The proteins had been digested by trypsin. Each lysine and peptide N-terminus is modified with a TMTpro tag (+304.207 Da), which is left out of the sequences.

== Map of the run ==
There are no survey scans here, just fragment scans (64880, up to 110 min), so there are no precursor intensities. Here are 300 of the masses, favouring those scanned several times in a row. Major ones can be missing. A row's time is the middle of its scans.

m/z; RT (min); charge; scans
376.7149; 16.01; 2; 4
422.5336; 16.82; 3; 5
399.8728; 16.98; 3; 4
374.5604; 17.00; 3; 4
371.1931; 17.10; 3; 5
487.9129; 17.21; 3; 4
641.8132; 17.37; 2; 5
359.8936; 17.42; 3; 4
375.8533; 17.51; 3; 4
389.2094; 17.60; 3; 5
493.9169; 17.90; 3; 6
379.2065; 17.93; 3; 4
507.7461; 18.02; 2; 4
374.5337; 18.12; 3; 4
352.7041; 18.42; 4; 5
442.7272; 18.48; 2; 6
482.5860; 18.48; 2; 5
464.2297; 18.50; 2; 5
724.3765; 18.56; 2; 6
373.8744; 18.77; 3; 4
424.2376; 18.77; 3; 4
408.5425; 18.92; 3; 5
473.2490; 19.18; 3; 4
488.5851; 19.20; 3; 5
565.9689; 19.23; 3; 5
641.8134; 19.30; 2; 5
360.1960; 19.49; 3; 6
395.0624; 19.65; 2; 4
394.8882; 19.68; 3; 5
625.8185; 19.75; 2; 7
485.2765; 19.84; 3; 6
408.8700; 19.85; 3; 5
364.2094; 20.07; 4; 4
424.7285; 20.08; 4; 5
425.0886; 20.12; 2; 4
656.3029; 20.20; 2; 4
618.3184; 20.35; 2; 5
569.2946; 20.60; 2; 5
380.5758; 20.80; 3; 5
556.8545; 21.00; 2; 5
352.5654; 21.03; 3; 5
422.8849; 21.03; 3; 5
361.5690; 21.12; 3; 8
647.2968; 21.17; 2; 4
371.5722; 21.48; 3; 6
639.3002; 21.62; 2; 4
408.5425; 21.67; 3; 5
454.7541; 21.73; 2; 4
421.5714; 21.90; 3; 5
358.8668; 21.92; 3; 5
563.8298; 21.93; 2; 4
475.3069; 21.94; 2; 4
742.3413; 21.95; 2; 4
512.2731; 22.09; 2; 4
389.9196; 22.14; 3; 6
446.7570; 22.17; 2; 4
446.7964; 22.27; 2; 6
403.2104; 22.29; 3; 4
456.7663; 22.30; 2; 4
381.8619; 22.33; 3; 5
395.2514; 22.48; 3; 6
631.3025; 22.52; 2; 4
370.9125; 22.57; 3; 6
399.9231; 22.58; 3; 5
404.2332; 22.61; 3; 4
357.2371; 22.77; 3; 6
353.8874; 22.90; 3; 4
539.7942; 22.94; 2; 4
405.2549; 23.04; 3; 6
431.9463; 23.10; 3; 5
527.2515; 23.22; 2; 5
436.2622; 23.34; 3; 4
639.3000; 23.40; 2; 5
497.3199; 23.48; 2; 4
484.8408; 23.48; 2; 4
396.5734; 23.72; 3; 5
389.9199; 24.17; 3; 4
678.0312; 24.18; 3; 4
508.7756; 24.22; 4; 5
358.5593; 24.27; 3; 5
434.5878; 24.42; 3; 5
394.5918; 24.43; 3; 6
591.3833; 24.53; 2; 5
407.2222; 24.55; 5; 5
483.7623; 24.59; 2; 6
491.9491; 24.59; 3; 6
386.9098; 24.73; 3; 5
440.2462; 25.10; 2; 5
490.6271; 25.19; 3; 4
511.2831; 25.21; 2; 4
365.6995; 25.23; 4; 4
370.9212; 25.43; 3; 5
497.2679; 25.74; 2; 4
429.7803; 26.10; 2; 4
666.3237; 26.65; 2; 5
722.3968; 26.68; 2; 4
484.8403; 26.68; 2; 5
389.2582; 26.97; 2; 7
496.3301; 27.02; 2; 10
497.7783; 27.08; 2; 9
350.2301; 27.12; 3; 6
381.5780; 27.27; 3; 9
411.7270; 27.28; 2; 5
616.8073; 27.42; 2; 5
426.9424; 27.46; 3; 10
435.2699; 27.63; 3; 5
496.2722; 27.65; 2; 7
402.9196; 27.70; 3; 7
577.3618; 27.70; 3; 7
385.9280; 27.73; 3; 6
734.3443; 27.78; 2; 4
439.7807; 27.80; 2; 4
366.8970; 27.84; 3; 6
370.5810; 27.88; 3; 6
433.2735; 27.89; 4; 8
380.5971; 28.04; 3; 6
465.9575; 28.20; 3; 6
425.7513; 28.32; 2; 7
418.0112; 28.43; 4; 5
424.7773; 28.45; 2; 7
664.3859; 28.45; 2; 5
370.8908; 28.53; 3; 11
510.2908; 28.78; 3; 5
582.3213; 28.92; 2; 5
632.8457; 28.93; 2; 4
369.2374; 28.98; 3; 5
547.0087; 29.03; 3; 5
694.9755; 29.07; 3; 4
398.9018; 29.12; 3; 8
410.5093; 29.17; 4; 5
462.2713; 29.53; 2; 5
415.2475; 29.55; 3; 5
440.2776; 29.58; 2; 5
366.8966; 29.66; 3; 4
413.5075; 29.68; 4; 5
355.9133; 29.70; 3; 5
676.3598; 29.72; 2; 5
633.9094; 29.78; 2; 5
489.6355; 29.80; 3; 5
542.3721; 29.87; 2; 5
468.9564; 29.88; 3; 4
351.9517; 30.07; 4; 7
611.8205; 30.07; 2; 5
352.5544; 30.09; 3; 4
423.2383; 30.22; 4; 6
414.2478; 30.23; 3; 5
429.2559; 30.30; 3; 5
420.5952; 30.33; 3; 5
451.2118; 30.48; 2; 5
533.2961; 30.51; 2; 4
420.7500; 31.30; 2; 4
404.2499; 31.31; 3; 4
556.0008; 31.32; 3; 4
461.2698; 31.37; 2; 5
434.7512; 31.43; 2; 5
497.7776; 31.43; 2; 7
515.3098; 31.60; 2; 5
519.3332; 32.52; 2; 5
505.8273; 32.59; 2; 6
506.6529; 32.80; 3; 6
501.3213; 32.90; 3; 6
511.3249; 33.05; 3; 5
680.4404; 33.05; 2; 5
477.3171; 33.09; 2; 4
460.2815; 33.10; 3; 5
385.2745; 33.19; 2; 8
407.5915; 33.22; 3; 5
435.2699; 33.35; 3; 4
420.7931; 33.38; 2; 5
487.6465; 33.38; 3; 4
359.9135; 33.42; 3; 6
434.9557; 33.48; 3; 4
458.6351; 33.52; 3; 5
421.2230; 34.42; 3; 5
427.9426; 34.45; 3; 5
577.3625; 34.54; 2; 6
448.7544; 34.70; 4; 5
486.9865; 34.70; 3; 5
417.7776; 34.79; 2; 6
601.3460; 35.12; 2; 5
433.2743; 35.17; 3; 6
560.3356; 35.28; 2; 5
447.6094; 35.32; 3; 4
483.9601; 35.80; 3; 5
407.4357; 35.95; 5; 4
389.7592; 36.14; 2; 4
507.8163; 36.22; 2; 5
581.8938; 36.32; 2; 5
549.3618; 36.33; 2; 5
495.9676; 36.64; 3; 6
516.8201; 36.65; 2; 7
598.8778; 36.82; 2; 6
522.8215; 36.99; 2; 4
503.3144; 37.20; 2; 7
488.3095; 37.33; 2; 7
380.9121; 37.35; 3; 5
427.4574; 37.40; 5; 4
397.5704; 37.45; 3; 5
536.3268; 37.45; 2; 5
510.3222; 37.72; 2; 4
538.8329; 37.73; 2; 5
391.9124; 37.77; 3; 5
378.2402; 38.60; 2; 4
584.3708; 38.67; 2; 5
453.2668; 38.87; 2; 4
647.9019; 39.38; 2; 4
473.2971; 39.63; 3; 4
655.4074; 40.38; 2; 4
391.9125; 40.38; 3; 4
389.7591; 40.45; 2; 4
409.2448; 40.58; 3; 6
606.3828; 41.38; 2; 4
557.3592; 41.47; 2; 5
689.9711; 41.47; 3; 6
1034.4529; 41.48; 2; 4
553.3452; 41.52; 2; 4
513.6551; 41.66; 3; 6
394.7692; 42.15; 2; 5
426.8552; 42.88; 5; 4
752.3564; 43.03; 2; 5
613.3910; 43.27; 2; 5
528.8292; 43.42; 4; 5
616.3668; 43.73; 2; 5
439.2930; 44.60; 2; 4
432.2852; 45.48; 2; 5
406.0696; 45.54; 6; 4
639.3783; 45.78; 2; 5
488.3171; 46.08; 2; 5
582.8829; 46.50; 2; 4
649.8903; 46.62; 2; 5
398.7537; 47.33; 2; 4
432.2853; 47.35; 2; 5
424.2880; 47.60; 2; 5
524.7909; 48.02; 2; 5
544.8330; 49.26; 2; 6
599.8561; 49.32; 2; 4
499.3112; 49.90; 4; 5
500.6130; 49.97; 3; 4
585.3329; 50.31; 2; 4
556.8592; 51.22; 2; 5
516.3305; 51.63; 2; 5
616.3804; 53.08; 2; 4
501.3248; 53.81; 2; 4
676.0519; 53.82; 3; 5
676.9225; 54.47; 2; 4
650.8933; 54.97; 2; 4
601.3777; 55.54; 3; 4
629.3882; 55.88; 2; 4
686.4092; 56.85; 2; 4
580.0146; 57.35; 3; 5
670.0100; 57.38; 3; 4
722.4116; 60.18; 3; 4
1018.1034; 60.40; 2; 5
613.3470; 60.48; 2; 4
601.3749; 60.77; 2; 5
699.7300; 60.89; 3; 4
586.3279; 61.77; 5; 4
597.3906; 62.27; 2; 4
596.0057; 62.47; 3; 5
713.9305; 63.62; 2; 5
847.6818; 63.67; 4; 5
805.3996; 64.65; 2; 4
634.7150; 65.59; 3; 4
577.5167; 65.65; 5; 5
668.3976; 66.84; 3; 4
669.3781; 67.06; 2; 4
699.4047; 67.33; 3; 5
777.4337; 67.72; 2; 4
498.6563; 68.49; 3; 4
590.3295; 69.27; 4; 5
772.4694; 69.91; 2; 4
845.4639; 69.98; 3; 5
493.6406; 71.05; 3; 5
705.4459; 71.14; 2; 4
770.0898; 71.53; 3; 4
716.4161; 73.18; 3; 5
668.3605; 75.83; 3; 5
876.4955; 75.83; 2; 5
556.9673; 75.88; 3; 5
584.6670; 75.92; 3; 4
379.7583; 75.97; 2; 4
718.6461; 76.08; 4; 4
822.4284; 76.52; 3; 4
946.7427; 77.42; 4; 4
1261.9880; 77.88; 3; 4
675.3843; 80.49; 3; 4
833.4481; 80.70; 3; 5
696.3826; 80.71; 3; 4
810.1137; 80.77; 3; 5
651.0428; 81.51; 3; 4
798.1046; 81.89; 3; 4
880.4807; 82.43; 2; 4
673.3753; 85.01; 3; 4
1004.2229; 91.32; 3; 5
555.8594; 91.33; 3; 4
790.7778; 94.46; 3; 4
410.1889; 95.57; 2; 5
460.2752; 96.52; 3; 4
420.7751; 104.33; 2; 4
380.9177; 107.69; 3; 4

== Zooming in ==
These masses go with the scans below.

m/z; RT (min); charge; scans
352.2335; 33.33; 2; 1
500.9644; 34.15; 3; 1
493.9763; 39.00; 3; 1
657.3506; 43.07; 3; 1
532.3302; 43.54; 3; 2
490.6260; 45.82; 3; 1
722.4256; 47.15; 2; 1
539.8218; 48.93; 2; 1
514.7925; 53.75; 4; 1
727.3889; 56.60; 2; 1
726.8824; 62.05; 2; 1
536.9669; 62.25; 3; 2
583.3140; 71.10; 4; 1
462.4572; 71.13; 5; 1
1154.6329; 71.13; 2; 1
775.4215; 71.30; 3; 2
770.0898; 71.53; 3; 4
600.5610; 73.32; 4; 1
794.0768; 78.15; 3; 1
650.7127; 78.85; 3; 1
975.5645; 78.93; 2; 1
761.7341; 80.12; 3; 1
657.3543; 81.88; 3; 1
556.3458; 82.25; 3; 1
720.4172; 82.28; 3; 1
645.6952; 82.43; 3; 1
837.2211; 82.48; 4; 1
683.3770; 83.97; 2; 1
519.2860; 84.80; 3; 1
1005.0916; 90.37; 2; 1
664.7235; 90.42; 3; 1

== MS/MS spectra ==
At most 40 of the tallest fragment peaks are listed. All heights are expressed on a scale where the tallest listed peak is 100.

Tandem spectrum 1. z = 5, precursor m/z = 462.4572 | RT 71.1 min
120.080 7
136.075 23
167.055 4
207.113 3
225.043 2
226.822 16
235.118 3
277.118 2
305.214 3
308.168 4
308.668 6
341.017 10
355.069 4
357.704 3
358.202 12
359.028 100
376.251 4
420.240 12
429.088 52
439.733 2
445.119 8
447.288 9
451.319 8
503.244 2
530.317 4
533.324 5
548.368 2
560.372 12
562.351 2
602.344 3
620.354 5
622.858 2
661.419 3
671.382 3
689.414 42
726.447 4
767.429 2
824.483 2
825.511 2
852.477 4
What it could be:
#1 DISFEAPNAPHVFQK, probability 0.90
Annotated peaks: b1 420.24, y1 451.32, immonium F 120.08, b2 533.32, b3 620.35, y6^2 530.32, y3 726.45, b3-H2O 602.34, cleaved tag 305.21, y9^2 671.38, y2-NH3 562.35, b4 767.43, y4 825.51, y8^2 622.86

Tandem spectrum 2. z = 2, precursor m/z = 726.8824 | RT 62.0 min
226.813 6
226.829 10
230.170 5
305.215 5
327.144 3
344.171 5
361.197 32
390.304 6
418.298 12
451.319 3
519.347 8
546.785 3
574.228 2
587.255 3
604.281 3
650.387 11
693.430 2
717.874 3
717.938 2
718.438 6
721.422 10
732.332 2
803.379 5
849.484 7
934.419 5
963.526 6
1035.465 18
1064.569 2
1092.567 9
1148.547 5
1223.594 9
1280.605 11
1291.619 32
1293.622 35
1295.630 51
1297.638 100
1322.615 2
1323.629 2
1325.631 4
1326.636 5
What it could be:
#1 LTMAQNEWR, probability 0.99
Annotated peaks: y2 361.20, y8 1035.47, b1 418.30, b3 650.39, b4 721.42, b7 1092.57, b2 519.35, b5 849.48, a1 390.30, b6 963.53, y2-NH3 344.17, cleaved tag 305.22, y6 803.38, y7 934.42, prec-H2O^2 717.87, y4-NH3 587.26, y4 604.28, a7 1064.57, a4 693.43

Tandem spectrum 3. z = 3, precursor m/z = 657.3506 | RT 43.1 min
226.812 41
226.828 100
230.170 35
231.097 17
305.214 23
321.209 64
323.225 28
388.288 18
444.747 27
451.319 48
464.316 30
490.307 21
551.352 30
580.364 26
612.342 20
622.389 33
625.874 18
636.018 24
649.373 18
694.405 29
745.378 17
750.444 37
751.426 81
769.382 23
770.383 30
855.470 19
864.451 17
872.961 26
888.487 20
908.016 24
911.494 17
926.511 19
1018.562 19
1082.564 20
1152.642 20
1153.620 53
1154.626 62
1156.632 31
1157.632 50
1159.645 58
What it could be:
#1 FVAQM[+15.9949]NAHGGGEK, probability 0.99
Annotated peaks: y5 751.43, y1 451.32, b4 750.44, b3 622.39, b2 551.35, y4 694.41, y6^2 444.75, y2 580.36, prec-CH4SO^3 636.02, cleaved tag 305.21, y6 888.49, b7 1082.56, b7-CH4SO 1018.56

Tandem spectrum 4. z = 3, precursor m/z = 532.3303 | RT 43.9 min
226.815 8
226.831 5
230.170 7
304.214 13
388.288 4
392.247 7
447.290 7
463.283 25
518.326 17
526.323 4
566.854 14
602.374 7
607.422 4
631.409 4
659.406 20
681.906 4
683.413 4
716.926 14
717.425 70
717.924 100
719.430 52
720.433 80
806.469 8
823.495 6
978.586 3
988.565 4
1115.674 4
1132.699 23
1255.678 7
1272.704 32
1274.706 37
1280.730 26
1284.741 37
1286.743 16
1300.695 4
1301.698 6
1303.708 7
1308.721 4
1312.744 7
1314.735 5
What it could be:
#1 SAPVISEKR, probability 0.99
Annotated peaks: y3-NH3 719.43, b2 463.28, y7 1132.70, b4 659.41, y6^2 518.33, y7^2 566.85, y2^2 304.21, y4-NH3 806.47, y8^2 602.37, b1 392.25, y4 823.50, b7 988.57, y2 607.42, a4 631.41, y7-NH3 1115.67, prec-H2O^3 526.32

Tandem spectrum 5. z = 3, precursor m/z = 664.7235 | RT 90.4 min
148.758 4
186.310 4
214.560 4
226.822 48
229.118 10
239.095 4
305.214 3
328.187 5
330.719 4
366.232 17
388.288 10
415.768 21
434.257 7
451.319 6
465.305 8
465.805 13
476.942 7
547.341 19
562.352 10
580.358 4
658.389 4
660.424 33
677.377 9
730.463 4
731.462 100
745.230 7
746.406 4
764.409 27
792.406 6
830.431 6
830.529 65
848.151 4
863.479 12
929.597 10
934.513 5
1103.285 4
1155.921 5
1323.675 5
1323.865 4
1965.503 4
What it could be:
#1 EILAVVEAVSN[-17.0265]EK, probability 0.75
Annotated peaks: b4 731.46, b5 830.53, b3 660.42, y4 764.41, b2 547.34, y5 863.48, y2-H2O 562.35, b6 929.60, int VE 229.12, y3 677.38, b1 434.26, y1 451.32, y6 934.51, int VVE 328.19, y4-H2O 746.41, y2 580.36, cleaved tag 305.21

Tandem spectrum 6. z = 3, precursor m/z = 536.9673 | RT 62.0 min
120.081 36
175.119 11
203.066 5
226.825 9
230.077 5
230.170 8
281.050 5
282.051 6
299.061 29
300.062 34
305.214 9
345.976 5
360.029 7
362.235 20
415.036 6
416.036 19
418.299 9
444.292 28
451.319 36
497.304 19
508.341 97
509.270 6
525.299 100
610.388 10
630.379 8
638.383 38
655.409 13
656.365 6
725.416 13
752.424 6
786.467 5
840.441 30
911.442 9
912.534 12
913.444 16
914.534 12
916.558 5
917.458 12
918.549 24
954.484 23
What it could be:
#1 GYISDNFGK, probability 0.99
Annotated peaks: b2 525.30, y2 508.34, b3 638.38, y1 451.32, immonium F 120.08, b5 840.44, b6 954.48, b1 362.24, a2 497.30, y3 655.41, b4 725.42, a3 610.39, cleaved tag 305.21, y4-NH3 752.42, int SD 203.07, int DN 230.08

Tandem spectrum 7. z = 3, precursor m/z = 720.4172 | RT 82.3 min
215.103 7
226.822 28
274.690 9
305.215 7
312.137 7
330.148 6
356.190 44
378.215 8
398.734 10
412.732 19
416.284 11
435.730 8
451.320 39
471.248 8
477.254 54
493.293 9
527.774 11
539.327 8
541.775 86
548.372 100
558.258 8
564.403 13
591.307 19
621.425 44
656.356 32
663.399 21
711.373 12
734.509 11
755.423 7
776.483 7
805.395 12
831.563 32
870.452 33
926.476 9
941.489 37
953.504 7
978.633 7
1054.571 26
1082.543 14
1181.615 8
What it could be:
#1 PHGDLEEVFPIGLK, probability 0.99
Annotated peaks: b7^2 541.78, b6^2 477.25, b4^2 356.19, y3 621.43, y1 451.32, y5 831.56, b5^2 412.73, b8^2 591.31, b7 1082.54, y2 564.40, b4 711.37, y4 734.51, y5^2 416.28, int LEEV 471.25, b2 539.33, b8 1181.62, y6 978.63, cleaved tag 305.22, b6 953.50

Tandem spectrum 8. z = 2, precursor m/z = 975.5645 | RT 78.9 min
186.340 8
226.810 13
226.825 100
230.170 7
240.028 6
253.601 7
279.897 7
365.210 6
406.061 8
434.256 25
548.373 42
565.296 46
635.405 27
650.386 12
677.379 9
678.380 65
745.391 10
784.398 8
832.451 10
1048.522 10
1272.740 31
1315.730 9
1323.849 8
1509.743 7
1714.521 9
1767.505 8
What it could be:
#1 EMLPGIQLESPK, probability 0.99
Annotated peaks: b3 678.38, b2 565.30, y2 548.37, y9 1272.74, y3 635.41, b1 434.26, a3 650.39, b5 832.45, b9 1315.73

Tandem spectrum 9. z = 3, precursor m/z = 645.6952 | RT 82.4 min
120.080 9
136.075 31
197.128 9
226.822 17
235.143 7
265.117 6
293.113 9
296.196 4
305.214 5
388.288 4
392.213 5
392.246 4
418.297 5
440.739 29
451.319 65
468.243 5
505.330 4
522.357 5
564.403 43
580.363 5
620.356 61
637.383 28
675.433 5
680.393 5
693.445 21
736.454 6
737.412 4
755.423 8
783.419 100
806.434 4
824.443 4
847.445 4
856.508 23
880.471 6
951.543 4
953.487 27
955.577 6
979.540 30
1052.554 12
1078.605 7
What it could be:
#1 LFN[+0.9840]GSEVFVGEK, probability 0.98
Annotated peaks: y1 451.32, y3-NH3 620.36, y3 637.38, b6 953.49, b7 1052.55, immonium F 120.08, y4 736.45, cleaved tag 305.21, b3 680.39, y2 580.36, b1 418.30, b5-H2O 806.43, b4 737.41, b5 824.44

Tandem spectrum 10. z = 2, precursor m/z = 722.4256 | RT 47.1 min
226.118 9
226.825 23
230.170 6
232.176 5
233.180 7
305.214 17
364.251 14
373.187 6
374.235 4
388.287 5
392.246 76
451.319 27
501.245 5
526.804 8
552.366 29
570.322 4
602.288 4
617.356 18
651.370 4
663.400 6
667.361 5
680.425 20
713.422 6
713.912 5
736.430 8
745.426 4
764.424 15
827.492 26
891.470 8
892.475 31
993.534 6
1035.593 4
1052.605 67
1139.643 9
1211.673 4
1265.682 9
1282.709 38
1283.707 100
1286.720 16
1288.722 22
What it could be:
#1 SPQFQTK, probability 0.80
Annotated peaks: b1 392.25, y6 1052.61, b5 892.48, y2 552.37, y1 451.32, y4 827.49, y3 680.43, b3 617.36, cleaved tag 305.21, b4 764.42, a1 364.25, int PQ 226.12, y6^2 526.80, a4 736.43, int PQF 373.19, prec-H2O^2 713.42, b6 993.53, y3-NH3 663.40, prec-NH3^2 713.91, int PQFQ 501.25, int PQFQT 602.29

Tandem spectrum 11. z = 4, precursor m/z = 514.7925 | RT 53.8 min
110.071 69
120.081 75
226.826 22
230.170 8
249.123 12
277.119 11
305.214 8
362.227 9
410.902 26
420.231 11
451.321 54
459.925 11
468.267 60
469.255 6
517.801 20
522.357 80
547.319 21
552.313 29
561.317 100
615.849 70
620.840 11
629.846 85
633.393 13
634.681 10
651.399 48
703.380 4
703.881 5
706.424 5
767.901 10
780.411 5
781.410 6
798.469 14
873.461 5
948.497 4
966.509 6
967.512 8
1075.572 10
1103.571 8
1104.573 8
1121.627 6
What it could be:
#1 YVRPDVSHFEAK, probability 0.99
Annotated peaks: b7^2 561.32, b8^2 629.85, y2 522.36, immonium F 120.08, immonium H 110.07, b5^2 468.27, y1 451.32, y3 651.40, b7-H2O^2 552.31, b6^2 517.80, y4 798.47, y3-H2O 633.39, int FE-CO 249.12, b8-H2O^2 620.84, int FE 277.12, b8^3 420.23, b10^2 767.90, b3^2 362.23, cleaved tag 305.21, b7 1121.63, b9^3 469.26, b9^2 iso1 703.88, b3-NH3 706.42, b9^2 703.38

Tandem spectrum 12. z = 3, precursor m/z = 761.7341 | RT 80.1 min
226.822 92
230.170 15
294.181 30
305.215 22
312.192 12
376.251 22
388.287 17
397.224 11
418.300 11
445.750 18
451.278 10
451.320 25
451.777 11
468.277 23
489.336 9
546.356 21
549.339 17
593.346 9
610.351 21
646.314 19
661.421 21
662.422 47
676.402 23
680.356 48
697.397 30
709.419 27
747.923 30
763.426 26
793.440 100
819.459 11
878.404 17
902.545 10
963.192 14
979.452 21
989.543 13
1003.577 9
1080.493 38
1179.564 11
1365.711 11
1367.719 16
What it could be:
#1 YPDLPITVTTMTPTGSER, probability 0.99
Annotated peaks: b4 793.44, b3 680.36, y10 1080.49, int PIT-H2O 294.18, b1 468.28, cleaved tag 305.22, y9 979.45, y6 646.31, y8 878.40, int PIT 312.19, y11 1179.56, b6 1003.58

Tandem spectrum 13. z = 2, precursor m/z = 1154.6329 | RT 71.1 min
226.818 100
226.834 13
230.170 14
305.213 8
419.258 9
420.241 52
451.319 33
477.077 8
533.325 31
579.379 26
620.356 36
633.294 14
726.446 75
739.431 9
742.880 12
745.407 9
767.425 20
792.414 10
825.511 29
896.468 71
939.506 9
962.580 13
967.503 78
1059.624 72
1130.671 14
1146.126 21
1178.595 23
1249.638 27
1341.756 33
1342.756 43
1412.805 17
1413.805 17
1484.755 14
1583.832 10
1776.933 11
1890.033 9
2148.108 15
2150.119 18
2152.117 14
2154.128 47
Same neutral mass as scan 1, in a different charge state and at about the same time. Shared peaks include that scan's b1, b2, b3, b4, y1, y3 and y4.
What it could be:
#1 DISFEAPNAPHVFQK, probability 0.99
Annotated peaks: b6 967.50, y3 726.45, y6 1059.62, b5 896.47, b1 420.24, y9 iso1 1342.76, b3 620.36, y9 1341.76, y1 451.32, b2 533.33, y4 825.51, b9 1249.64, y2 579.38, b8 1178.60, prec-NH3^2 1146.13, b4 767.43, y10 iso1 1413.81, y10 1412.81, y7 1130.67, y5 962.58, a6 939.51, a4 739.43, cleaved tag 305.21

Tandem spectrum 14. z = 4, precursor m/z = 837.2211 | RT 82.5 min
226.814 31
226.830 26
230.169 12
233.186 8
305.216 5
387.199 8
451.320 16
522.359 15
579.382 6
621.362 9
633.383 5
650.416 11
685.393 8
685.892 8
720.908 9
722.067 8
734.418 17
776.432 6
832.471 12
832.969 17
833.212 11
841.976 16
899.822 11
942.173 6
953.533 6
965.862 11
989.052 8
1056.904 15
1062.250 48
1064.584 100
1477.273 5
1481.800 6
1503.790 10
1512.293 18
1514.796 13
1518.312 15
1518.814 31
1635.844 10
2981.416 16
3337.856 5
What it could be:
#1 FGGNEKQALELPRELFEEQAK, probability 0.90
Annotated peaks: prec-NH3^4 832.97, b10^2 841.98, y1 451.32, y2 522.36, y11^2 832.47, b20^3 965.86, y3 650.42, b8^2 720.91, b6^2 621.36, b7^2 iso1 685.89, b7^2 685.39, y14^2 989.05, b19^3 942.17, y13^2 953.53, y3-NH3 633.38, cleaved tag 305.22

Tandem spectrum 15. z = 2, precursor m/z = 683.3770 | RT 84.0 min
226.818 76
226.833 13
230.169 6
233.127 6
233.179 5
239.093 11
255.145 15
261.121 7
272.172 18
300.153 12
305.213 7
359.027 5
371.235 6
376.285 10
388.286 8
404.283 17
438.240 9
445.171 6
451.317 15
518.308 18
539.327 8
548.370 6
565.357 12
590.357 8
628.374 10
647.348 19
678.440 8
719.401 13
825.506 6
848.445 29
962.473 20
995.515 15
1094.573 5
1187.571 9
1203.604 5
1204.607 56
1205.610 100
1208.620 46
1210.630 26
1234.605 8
What it could be:
#1 VWEEFVPR, probability 0.99
Annotated peaks: b4 848.45, y7 962.47, y5 647.35, y4 518.31, y2 272.17, b1 404.28, b5 995.52, y2-NH3 255.15, b3 719.40, a1 376.29, b2 590.36, cleaved tag 305.21, y3 371.24, int WEE 445.17, b6 1094.57

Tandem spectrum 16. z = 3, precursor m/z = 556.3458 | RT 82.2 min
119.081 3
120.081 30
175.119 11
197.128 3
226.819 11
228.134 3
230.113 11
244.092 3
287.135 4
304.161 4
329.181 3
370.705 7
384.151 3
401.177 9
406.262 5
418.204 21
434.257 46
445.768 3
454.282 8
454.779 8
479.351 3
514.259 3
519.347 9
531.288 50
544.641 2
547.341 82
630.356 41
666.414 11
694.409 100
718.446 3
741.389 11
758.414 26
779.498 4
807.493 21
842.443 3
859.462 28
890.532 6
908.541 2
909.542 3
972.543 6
What it could be:
#1 ELVLTGIDAK, probability 0.40
Annotated peaks: b2 547.34, b1 434.26, y5 807.49, a2 519.35, y6^2 454.78, y6-H2O 890.53, a1 406.26, y6 iso1 909.54, y6-H2O^2 445.77, y6 908.54
Another precursor seems to contribute: EIFLTQVINER (3+, m/z 555.99): y1 175.12, y2 304.16, y3 418.20, y4 531.29, y5 630.36, b3 694.41, y6 758.41, y7 859.46

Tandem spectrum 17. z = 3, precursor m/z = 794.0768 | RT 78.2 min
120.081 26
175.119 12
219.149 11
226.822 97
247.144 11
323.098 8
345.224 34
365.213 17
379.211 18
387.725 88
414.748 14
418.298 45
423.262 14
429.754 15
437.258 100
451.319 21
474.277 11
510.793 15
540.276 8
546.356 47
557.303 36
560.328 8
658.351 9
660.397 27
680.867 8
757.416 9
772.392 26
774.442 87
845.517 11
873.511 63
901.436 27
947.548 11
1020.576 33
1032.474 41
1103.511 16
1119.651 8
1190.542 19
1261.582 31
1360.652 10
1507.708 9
What it could be:
#1 LQNNVFVASAMENTPDVAR, probability 0.99
Annotated peaks: b4 774.44, b5 873.51, b2 546.36, b1 418.30, y9 1032.47, y5 557.30, y3 345.22, b6 1020.58, y12 1261.58, y8 901.44, b3 660.40, y7 772.39, immonium F 120.08, y11 1190.54, y10 1103.51, y1 175.12, a5 845.52, int VF 247.14, int VF-CO 219.15, y13 1360.65, y6 658.35, b4-NH3 757.42, y14 1507.71, b7 1119.65, y5-NH3 540.28

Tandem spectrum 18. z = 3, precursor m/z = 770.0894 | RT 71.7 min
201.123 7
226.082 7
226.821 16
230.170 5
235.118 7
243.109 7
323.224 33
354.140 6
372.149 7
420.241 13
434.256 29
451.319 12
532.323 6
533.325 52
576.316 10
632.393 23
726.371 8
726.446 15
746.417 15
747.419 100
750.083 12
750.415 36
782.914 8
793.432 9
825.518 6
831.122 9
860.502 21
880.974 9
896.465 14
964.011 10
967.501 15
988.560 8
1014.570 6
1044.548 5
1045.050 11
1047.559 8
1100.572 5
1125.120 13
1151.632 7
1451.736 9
The same neutral mass as scan 1, at another charge. The peaks in common include scan 1's b1, b2, y1, y3 and y4.
What it could be:
#1 DISFEAPNAPHVFQK, probability 0.99
Annotated peaks: b2 533.33, b6 967.50, y3 726.45, b5 896.47, b1 420.24, y1 451.32, b12-H2O^2 782.91, y4 825.52

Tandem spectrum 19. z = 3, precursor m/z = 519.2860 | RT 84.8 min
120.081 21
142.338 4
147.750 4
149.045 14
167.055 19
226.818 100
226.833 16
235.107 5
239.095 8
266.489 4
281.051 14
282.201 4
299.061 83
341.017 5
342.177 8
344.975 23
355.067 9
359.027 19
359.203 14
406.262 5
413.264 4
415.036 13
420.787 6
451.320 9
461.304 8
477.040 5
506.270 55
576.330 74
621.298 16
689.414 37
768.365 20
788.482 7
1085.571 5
What it could be:
#1 GVDLVFDFPSR, probability 0.99
Annotated peaks: b3 576.33, y4 506.27, b4 689.41, immonium F 120.08, y6 768.37, y5 621.30, y3 359.20, b2 461.30, y3-NH3 342.18, b5 788.48

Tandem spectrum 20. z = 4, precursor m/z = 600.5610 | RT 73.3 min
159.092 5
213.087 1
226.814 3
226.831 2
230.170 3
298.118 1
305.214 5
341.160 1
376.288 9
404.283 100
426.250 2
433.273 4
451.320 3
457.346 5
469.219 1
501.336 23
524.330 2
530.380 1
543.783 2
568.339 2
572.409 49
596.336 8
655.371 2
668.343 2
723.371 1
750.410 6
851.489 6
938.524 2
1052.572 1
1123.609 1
What it could be:
#1 GAYPGWQPDANSPVMHLVR, probability 0.99
Annotated peaks: b3 596.34, b5 750.41, y7 851.49, immonium W 159.09, cleaved tag 305.21, b2 433.27, y8 938.52, y12^2 668.34, y5 655.37, y4 524.33, a3 568.34, y7^2 426.25, y10 1123.61, y9 1052.57, y13-H2O^2 723.37

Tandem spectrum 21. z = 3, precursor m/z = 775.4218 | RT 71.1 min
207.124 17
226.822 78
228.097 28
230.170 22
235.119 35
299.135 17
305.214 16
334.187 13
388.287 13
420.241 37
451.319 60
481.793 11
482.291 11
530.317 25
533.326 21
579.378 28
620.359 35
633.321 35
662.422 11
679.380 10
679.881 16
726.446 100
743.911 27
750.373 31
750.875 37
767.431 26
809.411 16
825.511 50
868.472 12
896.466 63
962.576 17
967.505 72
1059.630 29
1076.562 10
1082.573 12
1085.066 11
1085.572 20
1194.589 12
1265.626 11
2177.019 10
Compared with scan 13, this peptide measures about 15.99 Da heavier. Recurring here: that scan's b5, b6, y1, y2, y3, y4, y5 and y6. Moved by the same mass: scan 13's b8 to 1194.59, b9 to 1265.63.
What it could be:
#1 DISFEAP[+15.9949]NAPHVFQK, probability 0.75
Annotated peaks: y3 726.45, b6 967.51, b5 896.47, y1 451.32, y4 825.51, b11^2 iso1 750.88, b1 420.24, int PH 235.12, b3 620.36, b11^2 750.37, y6 1059.63, int P[+15.9949]N 228.10, y2 579.38, b4 767.43, y6^2 530.32, b2 533.33, int PH-CO 207.12, int AP[+15.9949]N 299.14, y5 962.58, y9^2 iso1 679.88, cleaved tag 305.21, int PHV 334.19, a5 868.47, b8 1194.59, y5^2 iso1 482.29, b9 1265.63, y5^2 481.79, y9^2 679.38

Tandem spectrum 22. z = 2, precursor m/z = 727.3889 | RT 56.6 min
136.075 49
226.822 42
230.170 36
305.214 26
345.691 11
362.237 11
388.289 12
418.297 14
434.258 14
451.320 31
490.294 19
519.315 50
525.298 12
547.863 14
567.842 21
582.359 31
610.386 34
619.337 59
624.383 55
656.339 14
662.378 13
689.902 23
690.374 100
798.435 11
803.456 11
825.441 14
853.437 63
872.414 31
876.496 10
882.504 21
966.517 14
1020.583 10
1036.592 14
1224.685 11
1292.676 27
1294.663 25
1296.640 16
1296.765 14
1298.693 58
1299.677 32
What it could be:
#1 GYMTDMK, probability 0.99
Annotated peaks: immonium Y 136.08, b5 872.41, y2 582.36, y1 451.32, cleaved tag 305.21, b3 656.34, b2 525.30, y4 798.44, b1 362.24

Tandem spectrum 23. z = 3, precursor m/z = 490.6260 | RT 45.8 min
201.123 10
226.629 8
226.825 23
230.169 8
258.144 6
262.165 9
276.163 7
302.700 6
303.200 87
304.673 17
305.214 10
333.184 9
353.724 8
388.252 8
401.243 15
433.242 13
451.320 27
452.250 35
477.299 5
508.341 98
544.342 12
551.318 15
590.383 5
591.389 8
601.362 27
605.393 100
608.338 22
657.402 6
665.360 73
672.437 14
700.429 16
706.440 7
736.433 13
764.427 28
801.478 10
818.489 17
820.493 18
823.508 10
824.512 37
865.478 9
What it could be:
#1 M[+15.9949]VGGVTPGK, probability 0.99
Annotated peaks: y3 605.39, y2 508.34, y3^2 303.20, b4 665.36, b1 452.25, b5 764.43, b4-CH4SO 601.36, y1 451.32, b3 608.34, b5-CH4SO 700.43, b2 551.32, a5 736.43, b3-CH4SO 544.34, b6-CH4SO 801.48, cleaved tag 305.21, int VT 201.12, b6 865.48, y4^2 353.72, y4 706.44, int GVT 258.14

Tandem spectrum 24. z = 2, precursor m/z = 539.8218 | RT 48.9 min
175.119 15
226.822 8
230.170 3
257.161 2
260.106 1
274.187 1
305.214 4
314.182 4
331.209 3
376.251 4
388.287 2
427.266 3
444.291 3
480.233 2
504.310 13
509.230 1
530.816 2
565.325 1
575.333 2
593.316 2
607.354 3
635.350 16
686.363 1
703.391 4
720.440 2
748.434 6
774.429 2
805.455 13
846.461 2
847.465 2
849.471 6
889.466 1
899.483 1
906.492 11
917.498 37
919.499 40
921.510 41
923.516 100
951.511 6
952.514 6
What it could be:
#1 AQMIGVR, probability 0.99
Annotated peaks: b3 635.35, y1 175.12, b2 504.31, b5 805.46, b4 748.43, y3-NH3 314.18, b1 376.25, cleaved tag 305.21, y6 703.39, y4 444.29, y4-NH3 427.27, a3 607.35, y3 331.21, y5 575.33, prec-H2O^2 530.82, a4 720.44, y2-NH3 257.16, y6-NH3 686.36, y2 274.19

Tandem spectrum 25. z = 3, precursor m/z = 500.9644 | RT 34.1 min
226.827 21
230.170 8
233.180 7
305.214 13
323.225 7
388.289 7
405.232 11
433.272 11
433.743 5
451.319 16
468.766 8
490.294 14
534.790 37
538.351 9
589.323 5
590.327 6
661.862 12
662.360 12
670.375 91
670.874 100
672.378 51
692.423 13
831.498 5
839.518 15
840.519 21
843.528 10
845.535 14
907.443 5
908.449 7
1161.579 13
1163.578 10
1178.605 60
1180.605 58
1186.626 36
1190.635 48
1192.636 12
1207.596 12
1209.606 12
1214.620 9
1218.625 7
What it could be:
#1 QGYRGPSK, probability 0.90
Annotated peaks: y1 451.32, b2 490.29, cleaved tag 305.21, y4 692.42, b1 433.27, b4^2 405.23, y2 538.35, y5-NH3 831.50, b5^2 433.74

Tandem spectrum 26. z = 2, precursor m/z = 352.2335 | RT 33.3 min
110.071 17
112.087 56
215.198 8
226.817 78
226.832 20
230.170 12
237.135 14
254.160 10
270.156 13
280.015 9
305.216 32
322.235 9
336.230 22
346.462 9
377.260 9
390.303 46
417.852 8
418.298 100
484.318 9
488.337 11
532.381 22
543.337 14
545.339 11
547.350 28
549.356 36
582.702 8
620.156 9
What it could be: no confident match

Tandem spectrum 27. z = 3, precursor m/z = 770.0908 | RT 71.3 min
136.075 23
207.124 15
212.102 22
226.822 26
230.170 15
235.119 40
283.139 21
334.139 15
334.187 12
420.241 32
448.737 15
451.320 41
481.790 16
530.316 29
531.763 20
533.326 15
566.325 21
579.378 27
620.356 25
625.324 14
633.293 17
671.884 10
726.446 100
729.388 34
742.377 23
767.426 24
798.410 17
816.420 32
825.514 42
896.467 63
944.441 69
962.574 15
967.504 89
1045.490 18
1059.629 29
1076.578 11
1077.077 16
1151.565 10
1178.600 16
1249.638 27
Same neutral mass as scan 13, at another charge and at about the same time. Shared peaks include scan 13's b8, b9, y1, y2, y3, y4, y5 and y6.
What it could be:
#1 DISFEAPNAPHVFQK, probability 0.99
Annotated peaks: y3 726.45, b6 967.50, b5 896.47, y4 825.51, y1 451.32, int PH 235.12, b1 420.24, y6^2 530.32, y6 1059.63, y2 579.38, b9 1249.64, b3 620.36, b4 767.43, b11^2 742.38, int PN 212.10, int APN 283.14, b8 1178.60, y5^2 481.79, y5 962.57, int PH-CO 207.12, b2 533.33, int PHV 334.19

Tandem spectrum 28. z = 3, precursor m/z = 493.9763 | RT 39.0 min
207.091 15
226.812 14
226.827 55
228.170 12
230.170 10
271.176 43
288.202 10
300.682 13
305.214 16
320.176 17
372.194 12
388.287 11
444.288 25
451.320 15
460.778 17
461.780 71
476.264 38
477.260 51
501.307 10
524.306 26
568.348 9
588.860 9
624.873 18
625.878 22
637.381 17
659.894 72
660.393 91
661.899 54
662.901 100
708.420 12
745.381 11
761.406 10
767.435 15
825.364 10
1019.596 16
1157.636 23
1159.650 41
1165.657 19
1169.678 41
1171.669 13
What it could be:
#1 RPLTAGEK, probability 0.99
Annotated peaks: y6^2 461.78, b2-NH3^2 271.18, y3 637.38, y7 1019.60, cleaved tag 305.21, y1 451.32, y4 708.42

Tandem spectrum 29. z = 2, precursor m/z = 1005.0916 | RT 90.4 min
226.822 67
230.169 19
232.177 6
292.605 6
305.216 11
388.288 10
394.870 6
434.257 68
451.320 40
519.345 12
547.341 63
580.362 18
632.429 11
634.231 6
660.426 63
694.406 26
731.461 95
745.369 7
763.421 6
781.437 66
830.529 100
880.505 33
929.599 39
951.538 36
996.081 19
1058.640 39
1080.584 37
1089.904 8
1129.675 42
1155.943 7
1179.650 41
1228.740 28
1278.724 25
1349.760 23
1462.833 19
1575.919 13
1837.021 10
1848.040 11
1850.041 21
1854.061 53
What it could be:
#1 EILAVVEAVSNEK, probability 0.99
Annotated peaks: b5 830.53, b4 731.46, b1 434.26, y4 781.44, b3 660.43, b2 547.34, b8 1129.68, y8 1179.65, y1 451.32, b6 929.60, b7 1058.64, y7 1080.58, y6 951.54, y5 880.51, b9 1228.74, y3 694.41, y9 1278.72, y10 1349.76, y11 1462.83, prec-H2O^2 996.08, y2 580.36, y12 1575.92, a2 519.35, a3 632.43, cleaved tag 305.22, y4-H2O 763.42

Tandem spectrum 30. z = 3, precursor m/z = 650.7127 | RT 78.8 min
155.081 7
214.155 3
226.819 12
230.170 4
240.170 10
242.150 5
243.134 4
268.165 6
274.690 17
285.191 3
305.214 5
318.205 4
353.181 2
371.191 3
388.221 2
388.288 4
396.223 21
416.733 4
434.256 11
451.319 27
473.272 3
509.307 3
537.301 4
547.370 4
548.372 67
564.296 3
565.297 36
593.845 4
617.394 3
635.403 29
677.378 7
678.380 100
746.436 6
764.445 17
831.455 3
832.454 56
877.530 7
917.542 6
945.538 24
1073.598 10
Same neutral mass as scan 8, in a different charge state and at about the same time. Shared peaks include that scan's b1, b2, b3, b5, y2 and y3.
What it could be:
#1 EMLPGIQLESPK, probability 0.99
Annotated peaks: b3 678.38, y2 548.37, b5 832.45, b2 565.30, y3 635.40, y1 451.32, b6 945.54, int PGIQ 396.22, y4 764.45, y2^2 274.69, b1 434.26, b7 1073.60, int PG 155.08, y5 877.53, int LPG 268.17, y4-H2O 746.44, a6 917.54, int IQ 242.15, cleaved tag 305.21, a2 537.30, y3^2 318.21, int LE 243.13, int IQ-CO 214.16, y3-H2O 617.39, int QLE 371.19, int PGIQL 509.31, int QLE-H2O 353.18

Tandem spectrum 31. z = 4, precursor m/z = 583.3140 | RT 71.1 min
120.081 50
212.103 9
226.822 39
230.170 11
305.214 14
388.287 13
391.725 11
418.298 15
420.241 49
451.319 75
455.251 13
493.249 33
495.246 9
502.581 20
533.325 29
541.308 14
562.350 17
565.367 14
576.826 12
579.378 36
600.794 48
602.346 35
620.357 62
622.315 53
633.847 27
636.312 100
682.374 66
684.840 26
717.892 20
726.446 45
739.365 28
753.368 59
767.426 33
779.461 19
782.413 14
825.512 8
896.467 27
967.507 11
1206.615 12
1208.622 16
What it could be: no confident match

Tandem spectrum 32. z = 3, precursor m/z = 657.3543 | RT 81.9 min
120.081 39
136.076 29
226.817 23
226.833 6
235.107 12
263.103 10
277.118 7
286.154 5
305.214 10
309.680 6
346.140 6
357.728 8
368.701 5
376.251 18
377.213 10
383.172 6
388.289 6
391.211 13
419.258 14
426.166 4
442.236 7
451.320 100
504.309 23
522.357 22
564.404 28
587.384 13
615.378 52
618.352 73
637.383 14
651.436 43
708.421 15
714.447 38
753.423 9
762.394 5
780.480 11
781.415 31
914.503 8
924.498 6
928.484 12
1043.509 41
What it could be:
#1 AQNYFDFESLK, probability 0.99
Annotated peaks: y1 451.32, b3 618.35, y3 651.44, b6 1043.51, immonium F 120.08, b4 781.42, immonium Y 136.08, y2 564.40, b2 504.31, b1 376.25, int FD-CO 235.11, b5 928.48, y4 780.48, cleaved tag 305.21, int FD 263.10, a4 753.42, int FE 277.12, int YFD 426.17

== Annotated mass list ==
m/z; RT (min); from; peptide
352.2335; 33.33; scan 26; unknown
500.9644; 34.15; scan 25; QGYRGPSK
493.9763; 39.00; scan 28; RPLTAGEK
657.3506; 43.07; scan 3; FVAQM[+15.9949]NAHGGGEK
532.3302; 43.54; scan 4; SAPVISEKR
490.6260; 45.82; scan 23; M[+15.9949]VGGVTPGK
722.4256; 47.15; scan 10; SPQFQTK (uncertain)
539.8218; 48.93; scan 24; AQMIGVR
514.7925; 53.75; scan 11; YVRPDVSHFEAK
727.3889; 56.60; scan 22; GYMTDMK
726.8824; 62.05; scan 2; LTMAQNEWR
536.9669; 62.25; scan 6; GYISDNFGK
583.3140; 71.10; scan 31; unknown
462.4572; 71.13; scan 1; DISFEAPNAPHVFQK
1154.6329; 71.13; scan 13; DISFEAPNAPHVFQK
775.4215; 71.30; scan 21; DISFEAP[+15.9949]NAPHVFQK (uncertain)
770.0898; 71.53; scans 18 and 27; DISFEAPNAPHVFQK
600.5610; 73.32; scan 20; GAYPGWQPDANSPVMHLVR
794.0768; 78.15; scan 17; LQNNVFVASAMENTPDVAR
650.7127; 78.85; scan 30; EMLPGIQLESPK
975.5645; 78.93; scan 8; EMLPGIQLESPK
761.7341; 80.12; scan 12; YPDLPITVTTMTPTGSER
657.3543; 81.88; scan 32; AQNYFDFESLK
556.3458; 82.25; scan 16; ELVLTGIDAK (only a guess)
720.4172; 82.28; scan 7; PHGDLEEVFPIGLK
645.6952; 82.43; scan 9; LFN[+0.9840]GSEVFVGEK
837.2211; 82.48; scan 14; FGGNEKQALELPRELFEEQAK
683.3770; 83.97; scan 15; VWEEFVPR
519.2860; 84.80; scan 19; GVDLVFDFPSR
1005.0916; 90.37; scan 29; EILAVVEAVSNEK
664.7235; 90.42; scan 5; EILAVVEAVSN[-17.0265]EK (uncertain)